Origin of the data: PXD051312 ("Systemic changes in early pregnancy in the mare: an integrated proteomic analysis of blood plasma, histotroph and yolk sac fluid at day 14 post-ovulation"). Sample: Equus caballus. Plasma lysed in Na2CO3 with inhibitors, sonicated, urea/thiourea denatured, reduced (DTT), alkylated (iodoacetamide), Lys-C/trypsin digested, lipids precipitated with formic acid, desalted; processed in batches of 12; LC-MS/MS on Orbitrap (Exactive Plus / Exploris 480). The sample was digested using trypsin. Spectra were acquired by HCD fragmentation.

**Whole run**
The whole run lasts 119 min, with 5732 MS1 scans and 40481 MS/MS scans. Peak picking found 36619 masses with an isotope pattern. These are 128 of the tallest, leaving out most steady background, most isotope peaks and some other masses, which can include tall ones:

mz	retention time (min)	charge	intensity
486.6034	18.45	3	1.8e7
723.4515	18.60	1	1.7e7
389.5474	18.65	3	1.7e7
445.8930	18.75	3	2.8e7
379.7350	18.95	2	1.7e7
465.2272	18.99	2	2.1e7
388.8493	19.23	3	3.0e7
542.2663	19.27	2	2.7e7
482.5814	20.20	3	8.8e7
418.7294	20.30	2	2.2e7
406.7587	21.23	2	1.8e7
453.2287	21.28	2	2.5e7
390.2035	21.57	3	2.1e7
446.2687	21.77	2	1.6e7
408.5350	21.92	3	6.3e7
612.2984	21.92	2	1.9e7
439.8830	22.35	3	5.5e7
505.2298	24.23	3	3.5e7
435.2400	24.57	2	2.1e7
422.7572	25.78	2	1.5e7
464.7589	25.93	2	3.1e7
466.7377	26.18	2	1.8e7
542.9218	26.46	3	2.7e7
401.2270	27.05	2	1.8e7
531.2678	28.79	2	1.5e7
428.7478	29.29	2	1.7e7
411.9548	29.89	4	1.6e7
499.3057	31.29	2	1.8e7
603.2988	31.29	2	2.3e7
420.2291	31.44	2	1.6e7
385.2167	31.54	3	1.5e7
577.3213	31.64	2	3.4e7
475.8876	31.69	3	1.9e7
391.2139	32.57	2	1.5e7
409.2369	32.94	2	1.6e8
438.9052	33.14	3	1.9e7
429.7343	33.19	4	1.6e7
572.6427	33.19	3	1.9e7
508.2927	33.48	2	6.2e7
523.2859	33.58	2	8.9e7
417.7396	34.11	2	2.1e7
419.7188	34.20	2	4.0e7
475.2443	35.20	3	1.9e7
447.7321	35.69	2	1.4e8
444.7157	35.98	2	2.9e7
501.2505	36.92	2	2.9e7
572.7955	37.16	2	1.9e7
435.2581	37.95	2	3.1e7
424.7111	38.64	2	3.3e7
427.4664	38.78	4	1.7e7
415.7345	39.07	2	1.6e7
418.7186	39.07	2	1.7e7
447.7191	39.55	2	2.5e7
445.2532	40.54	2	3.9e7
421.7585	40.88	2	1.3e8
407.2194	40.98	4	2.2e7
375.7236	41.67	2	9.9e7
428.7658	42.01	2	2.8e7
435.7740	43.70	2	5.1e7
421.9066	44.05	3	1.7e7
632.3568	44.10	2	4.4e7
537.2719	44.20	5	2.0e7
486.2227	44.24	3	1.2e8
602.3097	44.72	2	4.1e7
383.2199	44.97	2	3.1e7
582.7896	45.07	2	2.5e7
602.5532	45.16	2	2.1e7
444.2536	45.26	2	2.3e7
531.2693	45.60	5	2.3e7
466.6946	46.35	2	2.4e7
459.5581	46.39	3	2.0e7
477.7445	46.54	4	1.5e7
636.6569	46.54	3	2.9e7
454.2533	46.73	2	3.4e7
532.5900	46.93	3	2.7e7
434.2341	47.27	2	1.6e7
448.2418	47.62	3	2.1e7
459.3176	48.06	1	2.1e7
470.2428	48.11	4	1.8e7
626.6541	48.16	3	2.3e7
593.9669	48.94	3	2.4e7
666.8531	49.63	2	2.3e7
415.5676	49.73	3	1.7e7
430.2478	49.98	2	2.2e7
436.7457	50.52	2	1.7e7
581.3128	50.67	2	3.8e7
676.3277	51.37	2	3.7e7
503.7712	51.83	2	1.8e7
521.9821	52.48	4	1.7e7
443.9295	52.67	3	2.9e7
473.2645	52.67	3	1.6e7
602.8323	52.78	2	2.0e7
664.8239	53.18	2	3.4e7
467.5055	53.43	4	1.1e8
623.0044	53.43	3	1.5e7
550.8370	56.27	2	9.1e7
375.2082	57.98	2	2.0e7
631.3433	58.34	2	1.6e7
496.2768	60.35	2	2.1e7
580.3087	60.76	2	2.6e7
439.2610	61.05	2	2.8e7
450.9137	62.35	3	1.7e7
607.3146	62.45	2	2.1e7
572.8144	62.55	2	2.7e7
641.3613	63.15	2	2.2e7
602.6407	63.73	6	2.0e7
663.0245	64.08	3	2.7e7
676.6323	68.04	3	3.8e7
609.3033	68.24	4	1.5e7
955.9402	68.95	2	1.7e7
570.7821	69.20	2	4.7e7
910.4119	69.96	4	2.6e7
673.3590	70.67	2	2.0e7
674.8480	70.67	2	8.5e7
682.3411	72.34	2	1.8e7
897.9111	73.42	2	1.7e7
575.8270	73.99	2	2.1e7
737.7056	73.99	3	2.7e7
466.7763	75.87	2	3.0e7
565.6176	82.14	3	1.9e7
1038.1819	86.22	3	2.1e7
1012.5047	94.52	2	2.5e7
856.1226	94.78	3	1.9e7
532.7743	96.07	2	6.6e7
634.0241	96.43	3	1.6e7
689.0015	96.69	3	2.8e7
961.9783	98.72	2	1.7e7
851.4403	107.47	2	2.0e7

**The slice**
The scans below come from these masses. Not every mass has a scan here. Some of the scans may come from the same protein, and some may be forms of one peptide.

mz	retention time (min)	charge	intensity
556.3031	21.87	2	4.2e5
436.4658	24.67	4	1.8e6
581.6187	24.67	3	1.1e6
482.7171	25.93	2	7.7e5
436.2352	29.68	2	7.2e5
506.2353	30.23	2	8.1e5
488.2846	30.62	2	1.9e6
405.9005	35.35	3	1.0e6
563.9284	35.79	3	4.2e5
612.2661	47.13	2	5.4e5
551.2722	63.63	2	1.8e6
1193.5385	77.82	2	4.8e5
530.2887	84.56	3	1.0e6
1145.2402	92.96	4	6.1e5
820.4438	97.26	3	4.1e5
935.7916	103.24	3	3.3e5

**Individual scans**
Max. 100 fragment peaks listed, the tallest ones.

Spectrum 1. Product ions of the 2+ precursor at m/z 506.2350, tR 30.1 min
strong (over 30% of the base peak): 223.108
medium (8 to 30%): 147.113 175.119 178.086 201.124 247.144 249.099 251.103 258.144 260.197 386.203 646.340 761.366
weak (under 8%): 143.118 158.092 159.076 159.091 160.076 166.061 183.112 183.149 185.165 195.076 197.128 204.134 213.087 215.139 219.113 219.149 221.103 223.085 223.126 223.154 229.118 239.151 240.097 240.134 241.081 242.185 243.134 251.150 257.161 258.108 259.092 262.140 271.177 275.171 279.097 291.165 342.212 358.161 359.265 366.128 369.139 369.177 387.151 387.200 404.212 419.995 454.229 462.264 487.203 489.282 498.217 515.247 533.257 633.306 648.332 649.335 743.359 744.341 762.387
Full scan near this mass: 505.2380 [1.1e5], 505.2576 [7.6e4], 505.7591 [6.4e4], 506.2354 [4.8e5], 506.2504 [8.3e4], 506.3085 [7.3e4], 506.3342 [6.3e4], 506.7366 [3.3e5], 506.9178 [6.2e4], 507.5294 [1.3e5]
Fragment annotation:
| m/z | ion |
|---|---|
| 147.113 | y1 +K |
| 275.171 | y2 +Q |
| 404.212 | y3 +E |
| 533.257 | y4 +E |
| 646.340 | y5 +L |
| 761.366 | y6 +D |
| 251.103 | b2 +SY |
| 366.128 | b3 +D |
| 257.161 | y2-H2O |
| 258.144 | y2-NH3 |
| 386.203 | y3-H2O |
| 515.247 | y4-H2O |
| 743.359 | y6-H2O |
| 744.341 | y6-NH3 |
| 223.108 | a2 |
| 201.124 | int DL-CO |
| 215.139 | int LE-CO |
| 229.118 | int DL |
| 240.097 | int EQ-H2O |
| 241.081 | int EE-H2O |
| 243.134 | int LE |
| 258.108 | int EQ |
| 259.092 | int EE |
| 279.097 | int YD |
| 358.161 | int DLE |
| 369.139 | int EEQ-H2O |
| 387.151 | int EEQ |
| 487.203 | int DLEE |
Top hit: SYDLEEQK (99%)

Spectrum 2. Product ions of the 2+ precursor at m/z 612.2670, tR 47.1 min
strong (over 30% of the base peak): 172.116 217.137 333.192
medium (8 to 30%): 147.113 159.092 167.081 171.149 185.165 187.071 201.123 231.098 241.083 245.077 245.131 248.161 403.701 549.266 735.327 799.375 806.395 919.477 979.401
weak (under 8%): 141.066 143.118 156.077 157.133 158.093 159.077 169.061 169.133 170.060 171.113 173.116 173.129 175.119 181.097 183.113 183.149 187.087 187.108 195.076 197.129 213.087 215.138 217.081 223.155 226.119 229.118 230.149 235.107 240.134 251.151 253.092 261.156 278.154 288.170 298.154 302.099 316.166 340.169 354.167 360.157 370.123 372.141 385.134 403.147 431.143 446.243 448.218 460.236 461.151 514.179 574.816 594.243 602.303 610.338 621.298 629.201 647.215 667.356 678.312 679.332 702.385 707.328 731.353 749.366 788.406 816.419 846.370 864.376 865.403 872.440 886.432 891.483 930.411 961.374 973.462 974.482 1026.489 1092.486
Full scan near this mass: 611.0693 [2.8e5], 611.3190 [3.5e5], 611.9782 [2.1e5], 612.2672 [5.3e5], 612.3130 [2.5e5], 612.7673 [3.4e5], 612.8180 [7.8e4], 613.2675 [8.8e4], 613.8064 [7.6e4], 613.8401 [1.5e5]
Fragment annotation:
| m/z | ion |
|---|---|
| 147.113 | y1 +K |
| 333.192 | y2 +W |
| 448.218 | y3 +D |
| 549.266 | y4 +T |
| 678.312 | y5 +E |
| 735.327 | y6 +G |
| 864.376 | y7 +E |
| 979.401 | y8 +D |
| 1092.486 | y9 +I |
| 245.131 | b2 +MI |
| 360.157 | b3 +D |
| 316.166 | y2-NH3 |
| 846.370 | y7-H2O |
| 961.374 | y8-H2O |
| 217.137 | a2 |
| 302.099 | int DEG |
| 403.147 | int GETD |
| 431.143 | int DEGE |
| 159.092 | Imm-W |
Top hit: MIDEGETDWK (99%)

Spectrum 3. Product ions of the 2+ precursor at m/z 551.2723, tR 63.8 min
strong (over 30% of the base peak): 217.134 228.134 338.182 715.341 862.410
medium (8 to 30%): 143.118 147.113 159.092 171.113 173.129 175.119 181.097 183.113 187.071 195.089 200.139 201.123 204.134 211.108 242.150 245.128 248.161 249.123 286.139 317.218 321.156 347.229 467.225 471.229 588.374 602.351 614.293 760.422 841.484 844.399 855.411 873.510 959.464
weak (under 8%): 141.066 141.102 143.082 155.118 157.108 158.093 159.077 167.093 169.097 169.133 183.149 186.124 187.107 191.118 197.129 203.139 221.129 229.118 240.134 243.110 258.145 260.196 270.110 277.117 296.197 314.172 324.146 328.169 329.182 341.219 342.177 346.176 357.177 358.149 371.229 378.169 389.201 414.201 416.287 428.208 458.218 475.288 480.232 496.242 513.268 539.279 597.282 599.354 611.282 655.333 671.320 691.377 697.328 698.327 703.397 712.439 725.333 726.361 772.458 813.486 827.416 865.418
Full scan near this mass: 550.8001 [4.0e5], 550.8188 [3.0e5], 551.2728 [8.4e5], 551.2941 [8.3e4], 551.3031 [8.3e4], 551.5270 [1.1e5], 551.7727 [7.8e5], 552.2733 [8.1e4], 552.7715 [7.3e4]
Fragment annotation:
| m/z | ion |
|---|---|
| 175.119 | y1 +R |
| 338.182 | y2 +Y |
| 467.225 | y3 +E |
| 614.293 | y4 +F |
| 715.341 | y5 +T |
| 862.410 | y6 +F |
| 959.464 | y7 +P |
| 480.232 | y7²⁺ |
| 143.082 | b2 +AA |
| 240.134 | b3 +P |
| 157.108 | y1-H2O |
| 158.093 | y1-NH3 |
| 321.156 | y2-NH3 |
| 697.328 | y5-H2O |
| 844.399 | y6-H2O |
| 471.229 | y7-H2O²⁺ |
| 346.176 | int PFT |
| 378.169 | int TFE |
Top hit: AAPFTFEYR (99%)
Probable second peptide in the scan: LNIGDLQVTK, 2+, precursor 550.82. Ions: y1 147.113, b2 228.134, y2 248.161, b3 341.219, y3 347.229, y4 475.288, b5 513.268, y5 588.374, y6 703.397, y7 760.422, y8 873.510

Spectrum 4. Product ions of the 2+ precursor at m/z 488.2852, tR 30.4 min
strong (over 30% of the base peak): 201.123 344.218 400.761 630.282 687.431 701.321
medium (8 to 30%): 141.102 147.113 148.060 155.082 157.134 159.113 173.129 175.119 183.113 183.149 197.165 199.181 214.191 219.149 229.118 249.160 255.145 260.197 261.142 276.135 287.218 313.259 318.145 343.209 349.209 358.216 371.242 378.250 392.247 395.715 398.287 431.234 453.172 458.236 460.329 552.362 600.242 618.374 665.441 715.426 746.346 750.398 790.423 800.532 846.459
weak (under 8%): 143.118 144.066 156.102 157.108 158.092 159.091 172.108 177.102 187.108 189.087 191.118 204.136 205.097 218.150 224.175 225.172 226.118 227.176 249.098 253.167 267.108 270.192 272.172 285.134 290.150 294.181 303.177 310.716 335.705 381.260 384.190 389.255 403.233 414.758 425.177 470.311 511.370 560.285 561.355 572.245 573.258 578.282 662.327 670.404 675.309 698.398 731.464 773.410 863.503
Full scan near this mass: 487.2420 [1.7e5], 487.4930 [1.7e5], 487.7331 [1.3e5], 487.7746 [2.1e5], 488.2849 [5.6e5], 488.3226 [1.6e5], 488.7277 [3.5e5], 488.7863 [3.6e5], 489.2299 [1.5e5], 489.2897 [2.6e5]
Fragment annotation:
| m/z | ion |
|---|---|
| 148.060 | y1 +E |
| 261.142 | y2 +L |
| 578.282 | y5 +PGY |
| 270.192 | b2 +RL |
| 398.287 | b3 +K |
| 552.362 | b5 +PG |
| 715.426 | b6 +Y |
| 358.216 | b6²⁺ |
| 414.758 | b7²⁺ +L |
| 253.167 | b2-NH3 |
| 381.260 | b3-NH3 |
| 698.398 | b6-NH3 |
| 349.209 | b6-H2O²⁺ |
| 687.431 | a6 |
Top hit: RLKPGYLE (50%)

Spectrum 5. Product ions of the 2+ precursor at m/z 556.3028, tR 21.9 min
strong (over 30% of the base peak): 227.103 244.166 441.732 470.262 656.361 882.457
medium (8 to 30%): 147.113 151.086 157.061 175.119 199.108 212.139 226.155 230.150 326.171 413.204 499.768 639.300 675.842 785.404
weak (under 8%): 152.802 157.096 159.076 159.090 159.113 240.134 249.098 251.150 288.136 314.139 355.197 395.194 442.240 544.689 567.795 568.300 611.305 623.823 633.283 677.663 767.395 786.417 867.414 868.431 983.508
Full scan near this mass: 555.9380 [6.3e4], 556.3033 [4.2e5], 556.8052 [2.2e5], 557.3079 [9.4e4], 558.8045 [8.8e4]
Fragment annotation:
| m/z | ion |
|---|---|
| 147.113 | y1 +K |
| 244.166 | y2 +P |
| 470.262 | y4 +PE |
| 656.361 | y6 +VS |
| 785.404 | y7 +E |
| 882.457 | y8 +P |
| 441.732 | y8²⁺ |
| 983.508 | y9 +T |
| 230.150 | b2 +KT |
| 226.155 | y2-H2O |
| 355.197 | y3-H2O |
| 767.395 | y7-H2O |
| 212.139 | b2-H2O |
| 199.108 | int TP |
| 227.103 | int PE |
| 326.171 | int PEV |
| 413.204 | int PEVS |
| 639.300 | int PEVSPE |
Top hit: KTPEVSPEPK (99%)

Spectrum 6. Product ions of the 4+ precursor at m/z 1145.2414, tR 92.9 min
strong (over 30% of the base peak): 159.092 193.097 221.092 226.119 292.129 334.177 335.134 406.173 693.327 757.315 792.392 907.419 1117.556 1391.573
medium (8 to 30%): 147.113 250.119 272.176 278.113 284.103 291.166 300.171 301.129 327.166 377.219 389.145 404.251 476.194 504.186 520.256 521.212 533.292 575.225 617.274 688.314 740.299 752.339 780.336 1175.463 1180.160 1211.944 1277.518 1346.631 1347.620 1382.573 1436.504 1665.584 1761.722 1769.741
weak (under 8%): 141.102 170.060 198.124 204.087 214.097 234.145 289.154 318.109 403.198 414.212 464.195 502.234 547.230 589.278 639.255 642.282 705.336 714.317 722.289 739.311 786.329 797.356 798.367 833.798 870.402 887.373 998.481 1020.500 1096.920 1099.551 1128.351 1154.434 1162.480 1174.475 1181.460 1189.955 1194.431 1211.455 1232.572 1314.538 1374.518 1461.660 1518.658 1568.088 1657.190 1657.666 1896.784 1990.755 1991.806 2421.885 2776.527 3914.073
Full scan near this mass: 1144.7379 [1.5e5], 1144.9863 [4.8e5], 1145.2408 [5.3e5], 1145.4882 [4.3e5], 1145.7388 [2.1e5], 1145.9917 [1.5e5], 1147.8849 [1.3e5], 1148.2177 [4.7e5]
Fragment annotation:
| m/z | ion |
|---|---|
| 147.113 | y1 +K |
| 234.145 | y2 +S |
| 291.166 | y3 +G |
| 404.251 | y4 +I |
| 533.292 | y5 +E |
| 693.327 | y6 +C(cam) |
| 792.392 | y7 +V |
| 907.419 | y8 +D |
| 1020.500 | y9 +I |
| 1117.556 | y10 +P |
| 1232.572 | y11 +D |
| 1346.631 | y12 +N |
| 1461.660 | y13 +D |
| 1518.658 | y14 +G |
| 1314.538 | y23²⁺ |
| 1391.573 | y25²⁺ +PG |
| 1657.190 | y29²⁺ |
| 1769.741 | y31²⁺ +PQ |
| 1180.160 | y31³⁺ |
| 221.092 | b2 +GY |
| 334.177 | b3 +I |
| 520.256 | b4 +W |
| 797.356 | b6 +NY |
| 502.234 | y9-NH3²⁺ |
| 1099.551 | y10-H2O |
| 1382.573 | y25-H2O²⁺ |
| 617.274 | b5-NH3 |
| 780.336 | b6-NH3 |
| 1347.620 | b12-NH3 |
| 193.097 | a2 |
| 198.124 | int PQ-CO |
| 226.119 | int PQ |
| 250.119 | int NY-CO |
| 272.176 | int IW-CO |
| 278.113 | int NY |
| 292.129 | int YGA |
| 300.171 | int IW |
| 301.129 | int WN |
| 327.166 | int PQT |
| 335.134 | int NYG |
| 406.173 | int NYGA |
| 414.212 | int IWN |
| 464.195 | int WNY |
| 521.212 | int WNYG |
| 714.317 | int PIDVC(cam)E |
| 757.315 | int PQTWED |
| 159.092 | Imm-W |
Top hit: GYIWNYGAIPQTWEDPGHNDQHTGC(cam)C(cam)GDNDPIDVC(cam)EIGSK isolated at M+2 (98%)

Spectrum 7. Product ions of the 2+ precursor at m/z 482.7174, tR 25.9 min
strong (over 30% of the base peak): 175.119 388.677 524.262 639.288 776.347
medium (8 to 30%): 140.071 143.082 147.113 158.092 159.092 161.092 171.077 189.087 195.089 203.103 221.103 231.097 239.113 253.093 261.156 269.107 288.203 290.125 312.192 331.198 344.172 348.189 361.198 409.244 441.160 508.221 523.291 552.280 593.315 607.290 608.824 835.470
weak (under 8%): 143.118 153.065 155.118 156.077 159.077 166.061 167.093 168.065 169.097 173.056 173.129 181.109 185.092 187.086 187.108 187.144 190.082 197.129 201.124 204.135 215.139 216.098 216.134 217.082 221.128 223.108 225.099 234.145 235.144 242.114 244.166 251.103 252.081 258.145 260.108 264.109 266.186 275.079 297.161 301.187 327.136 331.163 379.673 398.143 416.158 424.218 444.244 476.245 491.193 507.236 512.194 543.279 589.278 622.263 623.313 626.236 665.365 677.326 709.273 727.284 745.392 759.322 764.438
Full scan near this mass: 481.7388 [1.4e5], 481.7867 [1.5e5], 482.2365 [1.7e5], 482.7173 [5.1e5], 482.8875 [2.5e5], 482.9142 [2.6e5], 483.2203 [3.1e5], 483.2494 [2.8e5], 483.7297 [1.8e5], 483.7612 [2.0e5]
Fragment annotation:
| m/z | ion |
|---|---|
| 175.119 | y1 +R |
| 361.198 | y2 +W |
| 524.262 | y3 +Y |
| 639.288 | y4 +D |
| 776.347 | y5 +H |
| 388.677 | y5²⁺ |
| 189.087 | b2 +ST |
| 158.092 | y1-NH3 |
| 344.172 | y2-NH3 |
| 507.236 | y3-NH3 |
| 622.263 | y4-NH3 |
| 759.322 | y5-NH3 |
| 379.673 | y5-H2O²⁺ |
| 171.077 | b2-H2O |
| 161.092 | a2 |
| 221.103 | int TH-H2O |
| 225.099 | int HD-CO |
| 239.113 | int TH |
| 253.093 | int HD |
| 416.158 | int HDY |
| 159.092 | Imm-W |
Top hit: STHDYWR (98%)

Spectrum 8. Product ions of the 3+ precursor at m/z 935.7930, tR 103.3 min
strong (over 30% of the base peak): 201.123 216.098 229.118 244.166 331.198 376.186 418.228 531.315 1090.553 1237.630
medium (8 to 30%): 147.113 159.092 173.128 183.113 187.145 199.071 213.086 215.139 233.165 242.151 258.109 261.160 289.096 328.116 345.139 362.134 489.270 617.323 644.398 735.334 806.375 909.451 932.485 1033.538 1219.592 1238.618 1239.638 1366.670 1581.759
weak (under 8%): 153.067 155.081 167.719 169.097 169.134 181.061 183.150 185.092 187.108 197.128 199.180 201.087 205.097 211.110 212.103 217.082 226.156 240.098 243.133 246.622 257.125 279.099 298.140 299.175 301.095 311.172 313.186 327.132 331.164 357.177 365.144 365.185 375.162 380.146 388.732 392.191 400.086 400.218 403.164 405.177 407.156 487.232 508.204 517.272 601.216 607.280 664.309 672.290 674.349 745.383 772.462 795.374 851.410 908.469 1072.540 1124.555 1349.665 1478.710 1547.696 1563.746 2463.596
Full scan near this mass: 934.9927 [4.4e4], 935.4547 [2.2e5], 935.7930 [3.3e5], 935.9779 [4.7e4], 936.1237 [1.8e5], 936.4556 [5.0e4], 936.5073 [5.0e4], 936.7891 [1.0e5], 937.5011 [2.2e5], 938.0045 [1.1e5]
Fragment annotation:
| m/z | ion |
|---|---|
| 147.113 | y1 +K |
| 244.166 | y2 +P |
| 331.198 | y3 +S |
| 418.228 | y4 +S |
| 531.315 | y5 +L |
| 644.398 | y6 +L |
| 772.462 | y7 +Q |
| 932.485 | y8 +C(cam) |
| 1033.538 | y9 +T |
| 517.272 | y9²⁺ |
| 1090.553 | y10 +G |
| 1237.630 | y11 +F |
| 1366.670 | y12 +E |
| 1581.759 | y14 +SQ |
| 229.118 | b2 +DL |
| 376.186 | b3 +F |
| 489.270 | b4 +L |
| 617.323 | b5 +Q |
| 674.349 | b6 +G |
| 745.383 | b7 +A |
| 226.156 | y2-H2O |
| 313.186 | y3-H2O |
| 400.218 | y4-H2O |
| 1072.540 | y10-H2O |
| 1563.746 | y14-H2O |
| 211.110 | b2-H2O |
| 201.123 | a2 |
| 169.097 | int VS-H2O |
| 185.092 | int SP |
| 187.108 | int VS |
| 199.071 | int DT-H2O |
| 205.097 | int FG |
| 216.098 | int SQ |
| 217.082 | int DT |
| 233.165 | int LF-CO |
| 240.098 | int QE-H2O |
| 242.151 | int LQ |
| 257.125 | int QGA |
| 258.109 | int QE |
| 261.160 | int LF |
| 279.099 | int YD |
| 289.096 | int C(cam)Q |
| 327.132 | int SQE-H2O |
| 345.139 | int SQE |
| 362.134 | int YDT-H2O |
| 380.146 | int YDT |
| 405.177 | int QEF |
| 407.156 | int GAYD |
Top hit: DLFLQGAYDTVSQEFGTC(cam)QLLSSPK isolated at M+1 (90%)

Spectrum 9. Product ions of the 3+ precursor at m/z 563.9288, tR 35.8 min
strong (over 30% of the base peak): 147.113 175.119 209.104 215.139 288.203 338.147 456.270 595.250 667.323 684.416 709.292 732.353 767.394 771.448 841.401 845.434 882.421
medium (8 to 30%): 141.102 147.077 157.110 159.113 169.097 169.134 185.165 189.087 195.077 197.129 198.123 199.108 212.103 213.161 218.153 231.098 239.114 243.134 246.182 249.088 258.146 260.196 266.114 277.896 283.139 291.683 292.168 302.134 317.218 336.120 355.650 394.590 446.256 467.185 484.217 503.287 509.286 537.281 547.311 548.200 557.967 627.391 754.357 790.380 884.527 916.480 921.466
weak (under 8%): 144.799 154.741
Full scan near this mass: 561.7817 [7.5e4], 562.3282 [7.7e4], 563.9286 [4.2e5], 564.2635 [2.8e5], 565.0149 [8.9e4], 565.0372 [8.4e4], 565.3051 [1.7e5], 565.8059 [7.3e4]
Fragment annotation:
| m/z | ion |
|---|---|
| 147.113 | y1 +K |
| 246.182 | y2 +V |
| 317.218 | y3 +A |
| 159.113 | y3²⁺ |
| 446.256 | y4 +E |
| 547.311 | y5 +T |
| 767.394 | y7 +GY |
| 882.421 | y8 +D |
| 209.104 | b2 +AH |
| 338.147 | b3 +E |
| 467.185 | b4 +E |
| 595.250 | b5 +Q |
| 709.292 | b6 +N |
| 302.134 | int TEA |
| 336.120 | int DGY |
Top hit: AHEEQNVDGYTEAVK (99%)

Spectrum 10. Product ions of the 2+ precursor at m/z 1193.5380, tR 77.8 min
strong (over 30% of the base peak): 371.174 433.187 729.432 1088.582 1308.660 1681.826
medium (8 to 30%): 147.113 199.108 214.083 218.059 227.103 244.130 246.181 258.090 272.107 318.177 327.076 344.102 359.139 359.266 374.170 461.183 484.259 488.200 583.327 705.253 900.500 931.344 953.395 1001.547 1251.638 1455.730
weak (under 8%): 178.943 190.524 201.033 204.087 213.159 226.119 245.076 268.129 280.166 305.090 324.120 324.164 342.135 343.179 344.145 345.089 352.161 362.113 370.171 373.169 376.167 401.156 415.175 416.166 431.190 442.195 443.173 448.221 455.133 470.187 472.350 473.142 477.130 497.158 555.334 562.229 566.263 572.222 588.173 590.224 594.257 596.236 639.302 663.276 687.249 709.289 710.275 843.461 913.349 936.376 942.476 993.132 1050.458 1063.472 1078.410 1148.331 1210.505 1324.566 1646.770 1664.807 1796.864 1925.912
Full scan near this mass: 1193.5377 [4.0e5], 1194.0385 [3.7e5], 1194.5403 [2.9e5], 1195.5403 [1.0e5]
Fragment annotation:
| m/z | ion |
|---|---|
| 147.113 | y1 +K |
| 246.181 | y2 +V |
| 359.266 | y3 +L |
| 472.350 | y4 +I |
| 729.432 | y6 +PC(cam) |
| 900.500 | y8 +GN |
| 1001.547 | y9 +T |
| 1088.582 | y10 +S |
| 1251.638 | y11 +Y |
| 1308.660 | y12 +G |
| 1455.730 | y13 +F |
| 1681.826 | y15 +PE |
| 1796.864 | y16 +D |
| 1925.912 | y17 +E |
| 218.059 | b2 +GC(cam) |
| 305.090 | b3 +S |
| 362.113 | b4 +G |
| 461.183 | b5 +V |
| 590.224 | b6 +E |
| 705.253 | b7 +D |
| 931.344 | b9 +PE |
| 1078.410 | b10 +F |
| 1664.807 | y15-NH3 |
| 344.102 | b4-H2O |
| 443.173 | b5-H2O |
| 687.249 | b7-H2O |
| 433.187 | a5 |
| 562.229 | a6 |
| 199.108 | int PE-CO |
| 213.159 | int LV |
| 226.119 | int SGV-H2O |
| 227.103 | int PE |
| 244.130 | int SGV |
| 245.076 | int ED |
| 258.090 | int PC(cam) |
| 344.145 | int VED |
| 370.171 | int TGNP |
| 371.174 | int PC(cam)I |
| 373.169 | int SGVE |
| 374.170 | int PEF |
| 431.190 | int PEFG |
| 484.259 | int PC(cam)IL |
| 583.327 | int PC(cam)ILV |
| 594.257 | int PEFGY |
Top hit: GC(cam)SGVEDPEFGYSTGNPC(cam)ILVK (99%)

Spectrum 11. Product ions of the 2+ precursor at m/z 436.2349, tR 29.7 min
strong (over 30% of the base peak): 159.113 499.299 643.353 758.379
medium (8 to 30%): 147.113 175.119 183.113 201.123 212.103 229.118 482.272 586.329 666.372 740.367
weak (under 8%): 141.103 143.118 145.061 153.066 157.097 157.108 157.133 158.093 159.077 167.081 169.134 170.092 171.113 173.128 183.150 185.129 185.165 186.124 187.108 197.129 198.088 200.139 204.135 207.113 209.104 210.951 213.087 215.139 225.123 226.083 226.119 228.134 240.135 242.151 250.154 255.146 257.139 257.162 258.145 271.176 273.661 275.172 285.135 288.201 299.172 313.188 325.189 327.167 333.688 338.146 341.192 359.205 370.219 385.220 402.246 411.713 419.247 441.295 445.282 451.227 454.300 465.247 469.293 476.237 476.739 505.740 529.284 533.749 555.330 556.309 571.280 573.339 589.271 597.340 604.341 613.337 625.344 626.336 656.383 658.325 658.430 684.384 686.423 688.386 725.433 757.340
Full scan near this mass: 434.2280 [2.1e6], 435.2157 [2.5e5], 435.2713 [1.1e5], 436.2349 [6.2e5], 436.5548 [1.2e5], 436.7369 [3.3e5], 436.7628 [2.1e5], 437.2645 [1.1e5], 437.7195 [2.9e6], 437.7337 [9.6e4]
Fragment annotation:
| m/z | ion |
|---|---|
| 175.119 | y1 +R |
| 288.201 | y2 +L |
| 402.246 | y3 +N |
| 499.299 | y4 +P |
| 250.154 | y4²⁺ |
| 586.329 | y5 +S |
| 643.353 | y6 +G |
| 758.379 | y7 +D |
| 229.118 | b2 +ID |
| 157.108 | y1-H2O |
| 158.093 | y1-NH3 |
| 271.176 | y2-NH3 |
| 385.220 | y3-NH3 |
| 482.272 | y4-NH3 |
| 625.344 | y6-H2O |
| 740.367 | y7-H2O |
| 201.123 | a2 |
| 258.145 | a3 |
| 145.061 | int GS |
| 200.139 | int NL-CO |
| 212.103 | int PN |
| 228.134 | int NL |
| 325.189 | int PNL |
Top hit: IDGSPNLR (99%)

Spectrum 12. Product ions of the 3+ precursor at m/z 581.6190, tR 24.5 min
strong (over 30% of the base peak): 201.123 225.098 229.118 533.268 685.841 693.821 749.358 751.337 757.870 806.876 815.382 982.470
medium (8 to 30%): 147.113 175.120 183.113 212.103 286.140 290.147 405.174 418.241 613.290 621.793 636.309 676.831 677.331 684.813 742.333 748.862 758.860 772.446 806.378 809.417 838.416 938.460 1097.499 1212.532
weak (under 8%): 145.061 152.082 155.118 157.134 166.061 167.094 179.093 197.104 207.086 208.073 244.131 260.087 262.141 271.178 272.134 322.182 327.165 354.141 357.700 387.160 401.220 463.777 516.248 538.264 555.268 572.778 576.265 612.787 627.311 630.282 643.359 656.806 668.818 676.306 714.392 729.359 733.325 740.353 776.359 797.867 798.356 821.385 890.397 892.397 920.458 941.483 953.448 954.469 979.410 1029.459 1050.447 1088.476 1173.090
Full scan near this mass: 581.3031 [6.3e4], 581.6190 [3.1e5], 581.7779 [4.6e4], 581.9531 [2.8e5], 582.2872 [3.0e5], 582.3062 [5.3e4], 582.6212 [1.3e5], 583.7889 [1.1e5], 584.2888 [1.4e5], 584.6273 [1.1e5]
Fragment annotation:
| m/z | ion |
|---|---|
| 147.113 | y1 +K |
| 262.141 | y2 +D |
| 418.241 | y3 +R |
| 533.268 | y4 +D |
| 776.359 | y6 +QD |
| 890.397 | y7 +N |
| 685.841 | y11²⁺ |
| 729.359 | y12²⁺ +S |
| 757.870 | y13²⁺ +G |
| 815.382 | y14²⁺ +D |
| 229.118 | b2 +ID |
| 286.140 | b3 +G |
| 244.131 | y2-H2O |
| 630.282 | y5-H2O |
| 676.831 | y11-H2O²⁺ |
| 677.331 | y11-NH3²⁺ |
| 748.862 | y13-H2O²⁺ |
| 749.358 | y13-NH3²⁺ |
| 806.378 | y14-H2O²⁺ |
| 806.876 | y14-NH3²⁺ |
| 201.123 | a2 |
| 145.061 | int GS |
| 212.103 | int PN |
| 260.087 | int DGS |
| 272.134 | int DR |
| 387.160 | int DDR |
Top hit: IDGSPNLRNQDDRDK (99%)

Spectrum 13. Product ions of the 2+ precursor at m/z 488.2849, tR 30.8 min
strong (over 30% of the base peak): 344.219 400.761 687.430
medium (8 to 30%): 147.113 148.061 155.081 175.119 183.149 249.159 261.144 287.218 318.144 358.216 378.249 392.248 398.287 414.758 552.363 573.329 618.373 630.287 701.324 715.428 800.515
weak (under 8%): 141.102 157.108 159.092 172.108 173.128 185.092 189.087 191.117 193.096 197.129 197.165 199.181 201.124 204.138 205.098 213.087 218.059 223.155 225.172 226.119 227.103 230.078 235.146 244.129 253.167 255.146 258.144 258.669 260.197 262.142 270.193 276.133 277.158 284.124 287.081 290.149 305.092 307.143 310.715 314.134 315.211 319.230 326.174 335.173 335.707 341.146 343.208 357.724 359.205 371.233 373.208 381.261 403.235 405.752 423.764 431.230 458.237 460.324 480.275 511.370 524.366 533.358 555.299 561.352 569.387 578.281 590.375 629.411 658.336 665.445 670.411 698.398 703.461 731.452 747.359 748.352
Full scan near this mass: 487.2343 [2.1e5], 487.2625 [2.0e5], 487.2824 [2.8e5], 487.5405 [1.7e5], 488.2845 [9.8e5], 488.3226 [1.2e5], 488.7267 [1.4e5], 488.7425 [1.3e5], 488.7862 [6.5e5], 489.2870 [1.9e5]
Fragment annotation:
| m/z | ion |
|---|---|
| 148.061 | y1 +E |
| 261.144 | y2 +L |
| 578.281 | y5 +PGY |
| 270.193 | b2 +RL |
| 398.287 | b3 +K |
| 552.363 | b5 +PG |
| 715.428 | b6 +Y |
| 358.216 | b6²⁺ |
| 414.758 | b7²⁺ +L |
| 253.167 | b2-NH3 |
| 381.261 | b3-NH3 |
| 698.398 | b6-NH3 |
| 405.752 | b7-H2O²⁺ |
| 524.366 | a5 |
| 687.430 | a6 |
| 318.144 | int PGY |
| 431.230 | int PGYL |
Top hit: RLKPGYLE (95%)

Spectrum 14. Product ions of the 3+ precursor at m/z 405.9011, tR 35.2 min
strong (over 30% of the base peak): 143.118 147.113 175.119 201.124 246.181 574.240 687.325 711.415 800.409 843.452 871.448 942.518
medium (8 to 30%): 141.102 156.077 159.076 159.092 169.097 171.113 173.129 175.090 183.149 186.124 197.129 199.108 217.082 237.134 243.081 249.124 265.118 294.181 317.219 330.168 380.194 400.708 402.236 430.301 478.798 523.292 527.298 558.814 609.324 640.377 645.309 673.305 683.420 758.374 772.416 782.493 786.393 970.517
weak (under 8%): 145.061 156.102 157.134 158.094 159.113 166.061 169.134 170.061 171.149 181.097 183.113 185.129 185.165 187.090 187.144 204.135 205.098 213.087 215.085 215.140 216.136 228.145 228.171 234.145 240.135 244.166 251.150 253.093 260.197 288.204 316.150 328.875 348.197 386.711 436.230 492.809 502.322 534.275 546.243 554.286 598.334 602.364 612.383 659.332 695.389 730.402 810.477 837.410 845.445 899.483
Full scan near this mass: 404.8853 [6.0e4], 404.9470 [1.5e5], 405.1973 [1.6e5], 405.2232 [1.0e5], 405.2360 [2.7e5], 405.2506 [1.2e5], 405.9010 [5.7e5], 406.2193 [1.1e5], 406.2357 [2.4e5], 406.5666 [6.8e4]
Fragment annotation:
| m/z | ion |
|---|---|
| 147.113 | y1 +K |
| 246.181 | y2 +V |
| 317.219 | y3 +A |
| 159.113 | y3²⁺ |
| 430.301 | y4 +I |
| 478.798 | y9²⁺ |
| 558.814 | y10²⁺ +C(cam) |
| 673.305 | b6 |
| 786.393 | b7 +I |
| 899.483 | b8 +I |
| 970.517 | b9 +A |
| 228.171 | y2-H2O |
| 645.309 | a6 |
| 942.518 | a9 |
Top hit: VC(cam)ARGEIIAVK (99%)

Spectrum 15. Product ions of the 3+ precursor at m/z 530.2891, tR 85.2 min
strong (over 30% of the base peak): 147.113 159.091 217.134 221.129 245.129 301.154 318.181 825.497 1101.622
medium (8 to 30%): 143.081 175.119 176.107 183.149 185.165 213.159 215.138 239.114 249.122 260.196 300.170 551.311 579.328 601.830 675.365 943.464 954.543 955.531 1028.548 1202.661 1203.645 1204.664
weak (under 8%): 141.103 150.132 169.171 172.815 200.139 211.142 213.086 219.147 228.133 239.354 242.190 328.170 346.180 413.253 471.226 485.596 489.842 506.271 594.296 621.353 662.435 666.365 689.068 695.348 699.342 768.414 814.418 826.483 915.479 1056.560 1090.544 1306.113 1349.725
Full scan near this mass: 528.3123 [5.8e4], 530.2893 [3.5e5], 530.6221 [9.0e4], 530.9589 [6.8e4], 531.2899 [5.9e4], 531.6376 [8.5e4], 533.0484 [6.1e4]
Relative to scan 3, the neutral mass is about 487.32 Da heavier. Recurring here: that scan's b2. Shifted by that mass: scan 3's y1 to 662.435 (y5 here), y2 to 825.497 (y6 here), y3 to 954.543 (y7 here), y4 to 1101.622 (y8 here), y5 to 1202.661 (y9 here).
Fragment annotation:
| m/z | ion |
|---|---|
| 147.113 | y1 +K |
| 260.196 | y2 +L |
| 662.435 | y5 +RVF |
| 825.497 | y6 +Y |
| 413.253 | y6²⁺ |
| 954.543 | y7 +E |
| 1101.622 | y8 +F |
| 551.311 | y8²⁺ |
| 1202.661 | y9 +T |
| 601.830 | y9²⁺ |
| 1349.725 | y10 +F |
| 675.365 | y10²⁺ |
| 143.081 | b2 +AA |
| 666.365 | y10-H2O²⁺ |
Top hit: AAPFTFEYRVFLK (99%)

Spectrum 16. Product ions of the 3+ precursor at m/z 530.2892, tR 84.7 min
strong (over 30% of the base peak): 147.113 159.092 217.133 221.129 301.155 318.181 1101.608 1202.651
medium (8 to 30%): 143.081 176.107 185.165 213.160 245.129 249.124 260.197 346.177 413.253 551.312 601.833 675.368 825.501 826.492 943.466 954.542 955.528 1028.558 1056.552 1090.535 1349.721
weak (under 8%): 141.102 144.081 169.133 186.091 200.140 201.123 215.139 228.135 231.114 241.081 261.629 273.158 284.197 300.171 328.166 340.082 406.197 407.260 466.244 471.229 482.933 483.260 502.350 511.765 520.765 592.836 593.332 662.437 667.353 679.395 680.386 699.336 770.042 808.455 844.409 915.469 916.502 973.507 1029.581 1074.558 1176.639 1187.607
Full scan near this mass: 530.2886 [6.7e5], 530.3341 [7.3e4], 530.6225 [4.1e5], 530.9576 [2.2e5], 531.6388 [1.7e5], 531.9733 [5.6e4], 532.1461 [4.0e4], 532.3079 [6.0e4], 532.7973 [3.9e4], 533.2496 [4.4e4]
The same precursor as scan 15 and at about the same time. The peaks in common include scan 15's y6²⁺, y7, y8, y8²⁺, y9, y9²⁺, y10 and y10²⁺.
Fragment annotation:
| m/z | ion |
|---|---|
| 147.113 | y1 +K |
| 260.197 | y2 +L |
| 407.260 | y3 +F |
| 662.437 | y5 +RV |
| 825.501 | y6 +Y |
| 413.253 | y6²⁺ |
| 954.542 | y7 +E |
| 1101.608 | y8 +F |
| 551.312 | y8²⁺ |
| 1202.651 | y9 +T |
| 601.833 | y9²⁺ |
| 1349.721 | y10 +F |
| 675.368 | y10²⁺ |
| 482.933 | y11³⁺ +P |
| 143.081 | b2 +AA |
| 328.166 | int PFT-H2O |
| 346.177 | int PFT |
Top hit: AAPFTFEYRVFLK (99%)

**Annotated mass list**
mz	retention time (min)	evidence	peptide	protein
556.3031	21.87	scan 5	KTPEVSPEPK	PSMD1
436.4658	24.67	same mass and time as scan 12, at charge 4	IDGSPNLRNQDDRDK	ATP1B3
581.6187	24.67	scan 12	IDGSPNLRNQDDRDK	ATP1B3
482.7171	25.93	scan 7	STHDYWR	PPA1
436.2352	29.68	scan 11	IDGSPNLR	ATP1B3
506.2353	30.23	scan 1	SYDLEEQK	ATP1B3
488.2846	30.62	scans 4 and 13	RLKPGYLE	PPA1
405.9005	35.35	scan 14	VC(cam)ARGEIIAVK	PPA1
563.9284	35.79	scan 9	AHEEQNVDGYTEAVK	NAPA
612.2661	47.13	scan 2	MIDEGETDWK	PPA1
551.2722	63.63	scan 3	AAPFTFEYR	PPA1
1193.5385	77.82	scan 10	GC(cam)SGVEDPEFGYSTGNPC(cam)ILVK	ATP1B3
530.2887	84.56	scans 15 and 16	AAPFTFEYRVFLK	PPA1
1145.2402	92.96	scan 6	GYIWNYGAIPQTWEDPGHNDQHTGC(cam)C(cam)GDNDPIDVC(cam)EIGSK isolated at M+2	PPA1
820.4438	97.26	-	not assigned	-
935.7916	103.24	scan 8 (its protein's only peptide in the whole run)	DLFLQGAYDTVSQEFGTC(cam)QLLSSPK isolated at M+1	DPP7 (rests on one peptide)

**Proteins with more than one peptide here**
- Scans 1, 10, 11 and 12: 4 peptides of Sodium/potassium-transporting ATPase subunit beta-3 (ATP1B3, A0A9L0T1L3). These scans cover residues 286-293, 323-344 and 422-436 of its 449 residues.
- Scans 2, 3, 6, 7, 13, 14, 15 and 16: 7 peptides of inorganic diphosphatase (PPA1, L7MRR5). These scans cover residues 31-43, 110-160, 167-176, 198-205 and 243-249 of its 310 residues. Scan 4 may belong here too.